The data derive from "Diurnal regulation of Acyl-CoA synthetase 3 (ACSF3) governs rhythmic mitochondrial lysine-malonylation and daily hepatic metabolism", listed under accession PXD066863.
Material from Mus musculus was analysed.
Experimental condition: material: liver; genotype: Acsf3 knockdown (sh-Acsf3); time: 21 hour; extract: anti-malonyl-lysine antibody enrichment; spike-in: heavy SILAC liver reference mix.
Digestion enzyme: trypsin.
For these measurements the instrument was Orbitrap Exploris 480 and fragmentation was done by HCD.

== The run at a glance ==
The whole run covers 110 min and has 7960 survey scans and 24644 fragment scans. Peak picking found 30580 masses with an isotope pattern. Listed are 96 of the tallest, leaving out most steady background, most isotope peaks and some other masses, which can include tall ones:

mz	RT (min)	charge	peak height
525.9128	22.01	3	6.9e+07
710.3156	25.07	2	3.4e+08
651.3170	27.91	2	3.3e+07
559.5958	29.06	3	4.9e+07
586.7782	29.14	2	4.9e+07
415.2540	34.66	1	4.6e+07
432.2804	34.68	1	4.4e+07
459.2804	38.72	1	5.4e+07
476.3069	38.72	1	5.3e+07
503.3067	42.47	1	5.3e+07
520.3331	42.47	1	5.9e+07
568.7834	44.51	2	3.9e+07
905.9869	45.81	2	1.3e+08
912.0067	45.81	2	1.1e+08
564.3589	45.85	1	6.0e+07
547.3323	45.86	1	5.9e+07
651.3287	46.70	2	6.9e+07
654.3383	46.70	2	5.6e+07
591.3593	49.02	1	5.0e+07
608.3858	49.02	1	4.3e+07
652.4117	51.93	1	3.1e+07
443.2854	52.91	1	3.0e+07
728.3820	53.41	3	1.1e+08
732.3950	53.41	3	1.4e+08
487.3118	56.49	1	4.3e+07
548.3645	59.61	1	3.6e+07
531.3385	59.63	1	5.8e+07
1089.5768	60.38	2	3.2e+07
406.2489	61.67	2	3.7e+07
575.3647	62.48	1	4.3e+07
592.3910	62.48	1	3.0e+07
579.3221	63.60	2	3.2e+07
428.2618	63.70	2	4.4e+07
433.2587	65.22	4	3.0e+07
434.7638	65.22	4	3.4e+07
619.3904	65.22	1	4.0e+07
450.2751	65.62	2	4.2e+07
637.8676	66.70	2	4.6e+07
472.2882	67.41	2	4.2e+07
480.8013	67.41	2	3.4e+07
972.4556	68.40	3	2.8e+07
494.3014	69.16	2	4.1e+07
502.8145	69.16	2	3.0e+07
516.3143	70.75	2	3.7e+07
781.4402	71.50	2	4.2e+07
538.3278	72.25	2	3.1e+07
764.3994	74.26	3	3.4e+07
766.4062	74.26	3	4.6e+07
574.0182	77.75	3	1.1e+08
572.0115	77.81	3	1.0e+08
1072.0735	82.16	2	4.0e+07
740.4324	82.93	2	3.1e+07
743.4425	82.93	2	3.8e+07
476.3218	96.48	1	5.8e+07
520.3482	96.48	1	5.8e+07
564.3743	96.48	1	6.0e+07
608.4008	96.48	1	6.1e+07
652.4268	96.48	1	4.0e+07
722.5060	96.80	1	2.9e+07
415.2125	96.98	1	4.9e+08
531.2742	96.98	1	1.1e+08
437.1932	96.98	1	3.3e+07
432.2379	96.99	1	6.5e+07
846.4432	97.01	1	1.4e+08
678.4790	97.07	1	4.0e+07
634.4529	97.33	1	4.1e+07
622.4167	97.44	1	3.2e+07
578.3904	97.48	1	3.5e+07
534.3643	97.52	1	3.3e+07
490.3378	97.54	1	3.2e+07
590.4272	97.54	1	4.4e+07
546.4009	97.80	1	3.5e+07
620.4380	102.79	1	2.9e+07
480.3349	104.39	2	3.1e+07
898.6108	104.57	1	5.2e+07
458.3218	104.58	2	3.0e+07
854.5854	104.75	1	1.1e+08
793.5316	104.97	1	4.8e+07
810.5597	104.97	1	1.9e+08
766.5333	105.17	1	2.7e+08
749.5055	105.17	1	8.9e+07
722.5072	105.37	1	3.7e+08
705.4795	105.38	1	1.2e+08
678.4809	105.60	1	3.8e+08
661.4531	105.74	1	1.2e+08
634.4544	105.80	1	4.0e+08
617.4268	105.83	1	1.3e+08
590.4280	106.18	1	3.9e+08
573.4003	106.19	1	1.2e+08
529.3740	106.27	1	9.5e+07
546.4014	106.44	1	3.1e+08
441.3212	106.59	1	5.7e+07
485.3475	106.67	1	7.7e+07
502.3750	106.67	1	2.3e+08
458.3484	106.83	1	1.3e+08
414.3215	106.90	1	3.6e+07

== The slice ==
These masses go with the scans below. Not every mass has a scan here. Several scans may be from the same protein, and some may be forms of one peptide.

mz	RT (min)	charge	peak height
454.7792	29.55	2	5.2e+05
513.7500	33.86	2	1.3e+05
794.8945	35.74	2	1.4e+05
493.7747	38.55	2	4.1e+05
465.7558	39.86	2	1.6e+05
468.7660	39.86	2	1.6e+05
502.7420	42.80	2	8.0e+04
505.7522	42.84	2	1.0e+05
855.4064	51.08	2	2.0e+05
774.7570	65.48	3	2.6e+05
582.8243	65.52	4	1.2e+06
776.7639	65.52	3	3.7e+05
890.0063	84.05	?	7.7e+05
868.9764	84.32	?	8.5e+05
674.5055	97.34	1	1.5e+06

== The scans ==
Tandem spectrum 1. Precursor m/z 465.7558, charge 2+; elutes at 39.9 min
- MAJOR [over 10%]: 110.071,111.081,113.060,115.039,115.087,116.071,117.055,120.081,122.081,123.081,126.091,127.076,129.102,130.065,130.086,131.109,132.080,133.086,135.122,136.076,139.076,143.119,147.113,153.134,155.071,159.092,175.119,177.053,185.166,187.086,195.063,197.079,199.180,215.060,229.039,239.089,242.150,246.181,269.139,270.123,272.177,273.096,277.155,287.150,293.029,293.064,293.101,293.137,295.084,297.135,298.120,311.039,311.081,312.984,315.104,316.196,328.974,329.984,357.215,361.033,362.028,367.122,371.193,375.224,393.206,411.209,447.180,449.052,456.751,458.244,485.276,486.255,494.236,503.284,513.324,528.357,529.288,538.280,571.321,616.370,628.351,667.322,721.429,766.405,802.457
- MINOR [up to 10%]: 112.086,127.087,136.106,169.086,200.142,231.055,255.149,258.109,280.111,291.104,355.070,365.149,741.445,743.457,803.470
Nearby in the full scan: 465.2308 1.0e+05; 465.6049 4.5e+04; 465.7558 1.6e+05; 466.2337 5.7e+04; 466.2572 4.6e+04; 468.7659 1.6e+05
ID: QWLQEVK, 0.99
From: Aspartate aminotransferase, mitochondrial (Got2, P05202)
What each peak is:
  129.102 y1-18
  616.370 y5
  147.113 y1
  667.322 b5-18
  456.751 parent-18^2
  503.284 y4
  486.255 y4-17
  246.181 y2
  130.086 y1-17
  159.092 W immonium
  538.280 b4-18
  287.150 a2
  297.135 b2-18
  375.224 y3
  298.120 b2-17
  371.193 int LQE
  485.276 y4-18
  802.457 y6
  357.215 y3-18
  411.209 b3-17

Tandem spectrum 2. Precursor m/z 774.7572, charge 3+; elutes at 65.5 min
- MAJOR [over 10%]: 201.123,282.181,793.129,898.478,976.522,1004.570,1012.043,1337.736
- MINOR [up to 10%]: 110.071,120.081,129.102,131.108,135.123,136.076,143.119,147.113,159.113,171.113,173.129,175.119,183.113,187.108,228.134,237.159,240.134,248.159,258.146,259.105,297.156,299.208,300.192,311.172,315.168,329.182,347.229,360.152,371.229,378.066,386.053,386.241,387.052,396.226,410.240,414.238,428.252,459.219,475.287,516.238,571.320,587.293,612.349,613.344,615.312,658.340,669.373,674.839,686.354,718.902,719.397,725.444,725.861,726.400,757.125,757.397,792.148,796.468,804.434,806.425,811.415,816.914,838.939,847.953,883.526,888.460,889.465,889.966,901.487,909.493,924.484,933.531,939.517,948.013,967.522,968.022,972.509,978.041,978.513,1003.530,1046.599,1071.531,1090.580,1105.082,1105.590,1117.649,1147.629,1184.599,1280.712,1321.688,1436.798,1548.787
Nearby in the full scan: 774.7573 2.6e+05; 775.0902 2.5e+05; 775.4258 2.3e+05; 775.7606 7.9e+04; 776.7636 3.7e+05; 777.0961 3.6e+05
ID: ISVAGVTSGNVGYLAHAIHQVTK, 0.99
From: Aspartate aminotransferase, mitochondrial (Got2, P05202)
What each peak is:
  898.478 y17^2
  282.181 b3-18
  976.522 y19^2
  1337.736 y12
  201.123 b2
  1012.043 y20^2
  1004.570 y9
  933.531 y8
  847.953 y16^2
  612.349 y5
  1117.649 y10
  796.468 y7
  129.102 y1-18
  228.134 int QV
  183.113 b2-18
  136.076 Y immonium
  804.434 y15^2
  110.071 H immonium
  173.129 a2
  300.192 b3
  258.146 int SVA
  669.373 y12^2
  187.108 int SV
  948.013 y18^2
  347.229 y3
  159.113 int SV-28
  171.113 int VA
  248.159 y2
  889.966 y17-17^2
  315.168 int SVAG
  311.172 int QVT-18
  143.119 int VA-28
  475.287 y4
  1280.712 y11
  410.240 b5-18
  1105.590 y22^2+i
  889.465 y17-18^2
  1436.798 y13
  719.397 y13^2+i
  1003.530 y20-17^2
  360.152 int TSGN
  968.022 y19-17^2
  371.229 b4
  428.252 b5
  147.113 y1
  838.939 y16-18^2
  329.182 int QVT
  240.134 int SVA-18
  1105.082 y22^2
  718.902 y13^2
  259.105 int SGN
  924.484 b19^2
  967.522 b11-18

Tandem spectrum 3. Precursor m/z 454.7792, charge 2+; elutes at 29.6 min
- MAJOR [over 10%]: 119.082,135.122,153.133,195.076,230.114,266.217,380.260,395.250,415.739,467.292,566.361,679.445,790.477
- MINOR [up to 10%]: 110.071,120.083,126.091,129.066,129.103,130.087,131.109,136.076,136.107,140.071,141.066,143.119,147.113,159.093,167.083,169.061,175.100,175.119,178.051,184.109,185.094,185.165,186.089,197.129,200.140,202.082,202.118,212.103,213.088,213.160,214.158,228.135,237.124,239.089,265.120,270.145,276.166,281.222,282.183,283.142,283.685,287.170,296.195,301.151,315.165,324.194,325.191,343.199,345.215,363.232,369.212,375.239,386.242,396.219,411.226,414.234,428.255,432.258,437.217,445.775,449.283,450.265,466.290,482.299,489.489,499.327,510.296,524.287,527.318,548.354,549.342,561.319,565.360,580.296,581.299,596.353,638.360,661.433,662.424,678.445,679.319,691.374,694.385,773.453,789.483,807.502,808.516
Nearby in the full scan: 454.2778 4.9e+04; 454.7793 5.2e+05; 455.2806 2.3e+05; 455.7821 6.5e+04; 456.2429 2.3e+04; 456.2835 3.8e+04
ID: TQLVSNLK(+6), 0.99
From: Aspartate aminotransferase, mitochondrial (Got2, P05202)
What each peak is:
  679.445 y6
  230.114 b2
  467.292 y4
  566.361 y5
  790.477 y7-17
  135.122 y1-18
  153.133 y1
  266.217 y2
  395.250 y7-18^2
  380.260 y3
  414.234 int LVSN
  202.082 int SN
  212.103 b2-18
  343.199 b3
  301.151 int VSN
  202.118 a2
  450.265 y4-17
  213.160 int LV
  315.165 int SNL
  136.107 y1-17
  185.165 int LV-28
  363.232 y3-17
  662.424 y6-17
  807.502 y7
  661.433 y6-18
  213.088 b2-17
  283.142 int VSN-18
  283.685 y5^2
  200.140 int NL-28
  548.354 y5-18
  228.135 int NL
  325.191 b3-18
  449.283 y4-18
  445.775 parent-18^2

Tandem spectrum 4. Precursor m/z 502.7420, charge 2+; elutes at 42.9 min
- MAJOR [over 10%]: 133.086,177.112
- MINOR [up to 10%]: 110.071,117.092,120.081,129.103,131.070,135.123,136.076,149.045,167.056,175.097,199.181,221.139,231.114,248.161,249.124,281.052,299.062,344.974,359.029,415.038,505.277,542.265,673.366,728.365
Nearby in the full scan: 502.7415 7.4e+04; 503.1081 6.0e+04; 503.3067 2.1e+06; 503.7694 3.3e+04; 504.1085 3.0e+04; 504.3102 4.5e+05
ID: EFSVYMTK, 0.90
From: Aspartate aminotransferase, mitochondrial (Got2, P05202)
What each peak is:
  136.076 Y immonium
  120.081 F immonium
  542.265 y4
  248.161 y2
  249.124 a2
  728.365 y6
  129.103 y1-18

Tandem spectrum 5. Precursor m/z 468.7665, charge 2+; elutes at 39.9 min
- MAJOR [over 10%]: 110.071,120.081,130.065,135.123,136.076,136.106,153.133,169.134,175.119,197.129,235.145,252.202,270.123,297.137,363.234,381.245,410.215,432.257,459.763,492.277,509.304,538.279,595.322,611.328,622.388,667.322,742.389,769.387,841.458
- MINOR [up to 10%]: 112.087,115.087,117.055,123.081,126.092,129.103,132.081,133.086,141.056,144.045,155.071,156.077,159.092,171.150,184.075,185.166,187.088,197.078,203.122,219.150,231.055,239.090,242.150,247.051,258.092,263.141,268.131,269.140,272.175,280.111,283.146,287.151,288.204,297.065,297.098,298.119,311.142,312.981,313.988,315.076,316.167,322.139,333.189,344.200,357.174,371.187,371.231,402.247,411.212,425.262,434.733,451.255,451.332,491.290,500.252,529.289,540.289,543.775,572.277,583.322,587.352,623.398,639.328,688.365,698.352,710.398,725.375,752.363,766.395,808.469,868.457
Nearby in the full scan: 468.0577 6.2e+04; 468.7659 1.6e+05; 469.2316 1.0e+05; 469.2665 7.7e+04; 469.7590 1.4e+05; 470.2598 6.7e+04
Against scan 1, the neutral mass is about 6.02 Da heavier. Shifted by that mass: scan 1's y1 to 153.133, y2 to 252.202, y3 to 381.245, y4 to 509.304, y5 to 622.388.
ID: QWLQEVK(+6), 0.99
From: Aspartate aminotransferase, mitochondrial (Got2, P05202)
What each peak is:
  622.388 y5
  153.133 y1
  667.322 b5-18
  459.763 parent-18^2
  252.202 y2
  135.123 y1-18
  509.304 y4
  492.277 y4-17
  136.106 y1-17
  363.234 y3-18
  410.215 b3-18
  297.137 b2-18
  538.279 b4-18
  381.245 y3
  287.151 a2
  298.119 b2-17
  491.290 y4-18
  766.395 b6-18
  159.092 W immonium
  808.469 y6

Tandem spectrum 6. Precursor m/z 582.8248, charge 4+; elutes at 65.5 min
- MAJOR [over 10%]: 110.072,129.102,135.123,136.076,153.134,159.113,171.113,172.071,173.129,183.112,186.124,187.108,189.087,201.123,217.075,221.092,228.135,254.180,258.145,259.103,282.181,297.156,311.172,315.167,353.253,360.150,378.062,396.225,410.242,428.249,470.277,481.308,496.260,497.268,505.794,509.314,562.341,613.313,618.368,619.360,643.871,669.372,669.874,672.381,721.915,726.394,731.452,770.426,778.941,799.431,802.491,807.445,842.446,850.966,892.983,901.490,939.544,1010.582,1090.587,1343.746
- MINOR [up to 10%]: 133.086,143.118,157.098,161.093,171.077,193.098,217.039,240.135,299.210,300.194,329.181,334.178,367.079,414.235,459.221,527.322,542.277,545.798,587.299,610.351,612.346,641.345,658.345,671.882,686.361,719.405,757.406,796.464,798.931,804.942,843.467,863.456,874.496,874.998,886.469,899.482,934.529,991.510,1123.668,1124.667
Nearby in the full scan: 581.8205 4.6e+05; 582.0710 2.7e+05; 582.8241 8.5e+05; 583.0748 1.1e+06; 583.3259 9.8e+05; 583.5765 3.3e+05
Relative to scan 2, the neutral mass is about 6.02 Da heavier. Shared peaks include scan 2's b2, b3 and b5. Moved by the same mass: that scan's y1 to 153.134, y2 to 254.180, y3 to 353.253, y4 to 481.308, y5 to 618.368.
ID: ISVAGVTSGNVGYLAHAIHQVTK(+6), 0.99
From: Aspartate aminotransferase, mitochondrial (Got2, P05202)
What each peak is:
  672.381 y12^2
  201.123 b2
  939.544 y8
  173.129 a2
  129.102 int GV-28
  282.181 b3-18
  901.490 y17^2
  850.966 y16^2
  1010.582 y9
  618.368 y5
  802.491 y7
  159.113 int SV-28
  807.445 y15^2
  254.180 y2
  228.135 int QV
  136.076 Y immonium
  110.072 H immonium
  721.915 y13^2
  731.452 y6
  562.341 y10^2
  470.277 y8^2
  187.108 int SV
  481.308 y4
  135.123 y1-18
  643.871 y11^2
  1343.746 y12
  258.145 int SVA
  505.794 y9^2
  183.112 b2-18
  842.446 y16-17^2
  315.167 int SVAG
  259.103 int SGN
  189.087 int TS
  353.253 y3
  221.092 int GY
  799.431 b17^2
  778.941 y14^2
  171.113 int VA
  892.983 y17-17^2
  428.249 b5
  410.242 b5-18
  172.071 int GN
  360.150 int TSGN
  770.426 y14-17^2
  509.314 b6-18
  311.172 int QVT-18
  153.134 y1
  193.098 int GY-28
  334.178 int GYL
  527.322 b6
  1124.667 y10+i
  143.118 int VA-28
  1123.668 y10
  886.469 b10
  300.194 b3
  240.135 int SVA-18
  157.098 int GV
  798.931 y15-17^2
  329.181 int QVT
  161.093 int TS-28
  610.351 b7-18
  171.077 int TS-18

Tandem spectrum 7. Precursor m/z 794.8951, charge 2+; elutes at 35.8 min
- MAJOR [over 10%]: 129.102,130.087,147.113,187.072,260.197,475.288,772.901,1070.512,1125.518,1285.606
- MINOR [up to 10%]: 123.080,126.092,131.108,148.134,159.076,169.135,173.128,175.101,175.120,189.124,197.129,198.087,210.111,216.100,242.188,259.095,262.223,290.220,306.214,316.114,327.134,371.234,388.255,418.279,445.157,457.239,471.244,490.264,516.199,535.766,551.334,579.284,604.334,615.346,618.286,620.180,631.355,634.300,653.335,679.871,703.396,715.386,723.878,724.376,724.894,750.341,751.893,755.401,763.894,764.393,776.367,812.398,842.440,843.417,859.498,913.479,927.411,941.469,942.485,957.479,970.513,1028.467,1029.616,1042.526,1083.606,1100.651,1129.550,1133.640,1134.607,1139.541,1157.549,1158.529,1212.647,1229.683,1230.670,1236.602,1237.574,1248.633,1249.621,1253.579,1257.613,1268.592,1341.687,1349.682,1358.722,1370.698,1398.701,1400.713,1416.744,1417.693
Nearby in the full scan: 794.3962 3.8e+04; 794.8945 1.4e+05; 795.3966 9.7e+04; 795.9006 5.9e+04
ID: DAEEAK(mal)RVESQLK, 0.99
From: Aspartate aminotransferase, mitochondrial (Got2, P05202)
What each peak is:
  147.113 y1
  260.197 y2
  129.102 y1-18
  130.087 y1-17
  475.288 y4
  187.072 b2
  316.114 b3
  159.076 a2
  859.498 y7
  445.157 b4
  604.334 y5
  703.396 y6
  371.234 y3-17
  242.188 y2-18
  516.199 b5
  388.255 y3

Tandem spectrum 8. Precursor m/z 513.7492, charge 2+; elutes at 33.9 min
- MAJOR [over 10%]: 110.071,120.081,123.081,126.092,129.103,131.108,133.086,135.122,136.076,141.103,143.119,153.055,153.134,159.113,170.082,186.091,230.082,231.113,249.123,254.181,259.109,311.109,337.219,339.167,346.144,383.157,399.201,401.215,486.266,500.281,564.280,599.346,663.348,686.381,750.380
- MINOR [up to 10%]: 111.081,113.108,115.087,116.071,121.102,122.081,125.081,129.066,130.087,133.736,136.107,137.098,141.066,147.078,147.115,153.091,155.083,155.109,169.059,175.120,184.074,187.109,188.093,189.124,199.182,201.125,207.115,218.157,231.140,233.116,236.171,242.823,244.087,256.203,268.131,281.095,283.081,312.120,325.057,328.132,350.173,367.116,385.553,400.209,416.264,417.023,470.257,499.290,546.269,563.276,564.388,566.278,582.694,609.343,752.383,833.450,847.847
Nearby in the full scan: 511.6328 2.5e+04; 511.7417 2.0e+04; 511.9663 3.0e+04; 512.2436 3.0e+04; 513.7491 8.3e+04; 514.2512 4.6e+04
ID: EFSVYM(ox)TK(+6), 0.99
From: Aspartate aminotransferase, mitochondrial (Got2, P05202)
What each peak is:
  564.280 y4
  120.081 F immonium
  249.123 a2
  686.381 y6-64
  750.380 y6
  500.281 y4-64
  401.215 y3
  254.181 y2
  135.122 y1-18
  136.076 Y immonium
  663.348 y5
  259.109 b2-18
  153.134 y1
  346.144 b3-18
  599.346 y5-64
  337.219 y3-64
  236.171 y2-18
  136.107 y1-17
  546.269 y4-18
  833.450 y7-64
  350.173 int SVY

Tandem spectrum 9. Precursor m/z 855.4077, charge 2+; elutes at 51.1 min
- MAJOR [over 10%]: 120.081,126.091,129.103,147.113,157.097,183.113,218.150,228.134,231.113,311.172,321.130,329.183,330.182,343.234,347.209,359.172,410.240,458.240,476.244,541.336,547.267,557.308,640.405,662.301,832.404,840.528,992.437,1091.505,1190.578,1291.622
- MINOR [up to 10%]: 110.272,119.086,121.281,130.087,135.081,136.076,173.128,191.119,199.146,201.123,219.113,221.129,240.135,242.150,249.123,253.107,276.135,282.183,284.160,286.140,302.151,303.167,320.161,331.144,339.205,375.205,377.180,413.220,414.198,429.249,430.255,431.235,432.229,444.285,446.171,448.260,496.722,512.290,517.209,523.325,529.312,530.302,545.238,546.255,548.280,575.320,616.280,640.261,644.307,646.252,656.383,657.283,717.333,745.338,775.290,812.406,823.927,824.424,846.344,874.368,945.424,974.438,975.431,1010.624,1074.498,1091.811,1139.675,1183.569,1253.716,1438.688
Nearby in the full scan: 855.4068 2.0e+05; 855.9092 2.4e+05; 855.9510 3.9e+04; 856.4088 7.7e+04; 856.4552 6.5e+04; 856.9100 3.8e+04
ID: VGAFTVVC(cam)K(mal)DAEEAK, 0.99
From: Aspartate aminotransferase, mitochondrial (Got2, P05202)
What each peak is:
  228.134 b3
  458.240 b5-18
  120.081 F immonium
  157.097 b2
  547.267 y5
  662.301 y6
  557.308 b6-18
  347.209 a4
  476.244 b5
  129.103 a2
  218.150 y2
  329.183 y3-18
  147.113 y1
  201.123 y2-17
  575.320 b6
  377.180 int GAFT
  276.135 int GAF
  375.205 b4
  302.151 int AFT-18
  320.161 int AFT
  130.087 y1-17
  656.383 b7-18

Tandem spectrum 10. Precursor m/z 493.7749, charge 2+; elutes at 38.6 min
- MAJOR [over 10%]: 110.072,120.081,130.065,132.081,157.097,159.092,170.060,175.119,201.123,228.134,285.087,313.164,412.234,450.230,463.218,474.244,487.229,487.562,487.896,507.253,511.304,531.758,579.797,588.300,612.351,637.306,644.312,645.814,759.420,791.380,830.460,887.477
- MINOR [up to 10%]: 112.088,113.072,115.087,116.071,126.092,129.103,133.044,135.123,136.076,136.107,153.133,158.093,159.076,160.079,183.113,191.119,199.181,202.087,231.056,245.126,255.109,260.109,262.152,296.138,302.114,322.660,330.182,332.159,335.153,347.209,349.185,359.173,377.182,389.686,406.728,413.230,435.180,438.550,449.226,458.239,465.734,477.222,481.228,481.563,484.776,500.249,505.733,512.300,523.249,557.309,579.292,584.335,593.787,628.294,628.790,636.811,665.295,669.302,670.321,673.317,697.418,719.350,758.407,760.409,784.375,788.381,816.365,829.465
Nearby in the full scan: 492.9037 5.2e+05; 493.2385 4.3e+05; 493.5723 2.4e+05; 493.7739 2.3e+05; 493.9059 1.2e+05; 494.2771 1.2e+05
ID: VGAFTVVC(cam)K(+6), 0.99
From: Aspartate aminotransferase, mitochondrial (Got2, P05202)
What each peak is:
  157.097 b2
  887.477 y8
  313.164 y2
  120.081 F immonium
  612.351 y5
  412.234 y3
  759.420 y6
  228.134 b3
  511.304 y4
  830.460 y7
  484.776 parent-18^2
  129.103 a2
  458.239 b5-18
  153.133 y1
  406.728 y7-18^2
  359.173 int VVC(cam)
  557.309 b6-18
  135.123 y1-18
  377.182 int GAFT
  136.107 y1-17
  296.138 y2-17
  133.044 C(cam) immonium

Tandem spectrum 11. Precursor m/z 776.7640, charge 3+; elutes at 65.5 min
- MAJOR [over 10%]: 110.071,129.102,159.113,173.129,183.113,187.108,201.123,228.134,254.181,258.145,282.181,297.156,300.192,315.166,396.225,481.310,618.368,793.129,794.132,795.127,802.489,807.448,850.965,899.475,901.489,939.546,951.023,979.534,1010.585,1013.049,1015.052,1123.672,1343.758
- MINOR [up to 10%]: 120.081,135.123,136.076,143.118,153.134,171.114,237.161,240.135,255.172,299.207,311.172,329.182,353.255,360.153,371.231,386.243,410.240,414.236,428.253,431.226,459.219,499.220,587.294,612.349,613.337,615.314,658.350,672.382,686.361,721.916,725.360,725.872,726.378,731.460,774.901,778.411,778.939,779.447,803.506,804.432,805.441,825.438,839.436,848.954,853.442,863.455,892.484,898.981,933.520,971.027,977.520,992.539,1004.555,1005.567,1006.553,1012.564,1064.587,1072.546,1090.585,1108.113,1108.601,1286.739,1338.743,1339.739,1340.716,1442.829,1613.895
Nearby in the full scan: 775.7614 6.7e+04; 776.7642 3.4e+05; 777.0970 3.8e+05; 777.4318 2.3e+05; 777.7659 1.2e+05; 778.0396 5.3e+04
Same neutral mass as scan 6, in a different charge state and at about the same time. Shared peaks include that scan's y10, y12, y12^2, y13^2, y14^2, y15^2, y16^2 and y17^2.
ID: ISVAGVTSGNVGYLAHAIHQVTK(+6), 0.99
From: Aspartate aminotransferase, mitochondrial (Got2, P05202)
What each peak is:
  901.489 y17^2
  282.181 b3-18
  201.123 b2
  1343.758 y12
  979.534 y19^2
  1015.052 y20^2
  850.965 y16^2
  939.546 y8
  618.368 y5
  1010.585 y9
  228.134 int QV
  1123.672 y10
  173.129 a2
  807.448 y15^2
  183.113 b2-18
  802.489 y7
  159.113 int SV-28
  481.310 y4
  258.145 int SVA
  110.071 H immonium
  300.192 b3
  315.166 int SVAG
  187.108 int SV
  951.023 y18^2
  254.181 y2
  311.172 int QVT-18
  672.382 y12^2
  171.114 int VA
  731.460 y6
  136.076 Y immonium
  143.118 int VA-28
  1286.739 y11
  329.182 int QVT
  1442.829 y13
  410.240 b5-18
  353.255 y3
  892.484 y17-18^2
  1108.113 y22^2
  371.231 b4
  360.153 int TSGN
  1064.587 y21^2
  428.253 b5
  721.916 y13^2
  779.447 y14^2+i
  971.027 y19-17^2
  1613.895 y15
  153.134 y1
  135.123 y1-18
  240.135 int SVA-18
  778.939 y14^2

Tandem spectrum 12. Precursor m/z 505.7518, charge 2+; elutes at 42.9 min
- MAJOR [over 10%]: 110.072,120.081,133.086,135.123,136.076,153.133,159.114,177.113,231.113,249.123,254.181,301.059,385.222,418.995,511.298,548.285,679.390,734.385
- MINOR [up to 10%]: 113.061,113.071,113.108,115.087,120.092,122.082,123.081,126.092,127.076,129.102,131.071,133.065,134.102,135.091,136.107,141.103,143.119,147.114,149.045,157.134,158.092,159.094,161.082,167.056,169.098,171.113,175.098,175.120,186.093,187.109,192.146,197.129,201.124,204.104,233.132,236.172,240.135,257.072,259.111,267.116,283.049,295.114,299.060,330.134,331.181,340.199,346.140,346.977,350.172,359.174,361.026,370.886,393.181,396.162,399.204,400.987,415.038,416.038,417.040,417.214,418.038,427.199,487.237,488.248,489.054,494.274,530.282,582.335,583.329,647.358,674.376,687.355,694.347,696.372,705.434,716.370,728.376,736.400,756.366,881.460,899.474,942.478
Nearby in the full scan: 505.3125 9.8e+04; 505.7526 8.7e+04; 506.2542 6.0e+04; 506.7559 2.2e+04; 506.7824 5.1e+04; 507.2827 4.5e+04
Compared with scan 4, the neutral mass is about 6.02 Da heavier. Shifted by that mass: scan 4's y2 to 254.181, y4 to 548.285, y6 to 734.385.
ID: EFSVYMTK(+6), 0.99
From: Aspartate aminotransferase, mitochondrial (Got2, P05202)
What each peak is:
  136.076 Y immonium
  548.285 y4
  120.081 F immonium
  254.181 y2
  734.385 y6
  249.123 a2
  385.222 y3
  135.123 y1-18
  153.133 y1
  350.172 int SVY
  647.358 y5
  236.172 y2-18
  259.111 b2-18
  346.140 b3-18
  396.162 int YMT
  136.107 y1-17
  716.370 y6-18
  881.460 y7

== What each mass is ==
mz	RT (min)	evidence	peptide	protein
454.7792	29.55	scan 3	TQLVSNLK(+6)	Got2
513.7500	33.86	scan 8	EFSVYM(ox)TK(+6)	Got2
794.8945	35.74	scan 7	DAEEAK(mal)RVESQLK	Got2
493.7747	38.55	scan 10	VGAFTVVC(cam)K(+6)	Got2
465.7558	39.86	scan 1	QWLQEVK	Got2
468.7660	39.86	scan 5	QWLQEVK(+6)	Got2
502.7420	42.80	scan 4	EFSVYMTK	Got2
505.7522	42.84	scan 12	EFSVYMTK(+6)	Got2
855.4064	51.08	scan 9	VGAFTVVC(cam)K(mal)DAEEAK	Got2
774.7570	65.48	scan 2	ISVAGVTSGNVGYLAHAIHQVTK	Got2
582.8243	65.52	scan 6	ISVAGVTSGNVGYLAHAIHQVTK(+6)	Got2
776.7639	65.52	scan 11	ISVAGVTSGNVGYLAHAIHQVTK(+6)	Got2
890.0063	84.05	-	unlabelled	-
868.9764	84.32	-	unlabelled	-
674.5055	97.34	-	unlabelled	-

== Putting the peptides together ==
- Scans 1, 2, 3, 4, 5, 6, 7, 8, 9, 10, 11 and 12: 7 peptides of Aspartate aminotransferase, mitochondrial (Got2, P05202). These scans cover residues 288-309, 339-345, 356-363, 397-404 and 408-430 of its 430 residues.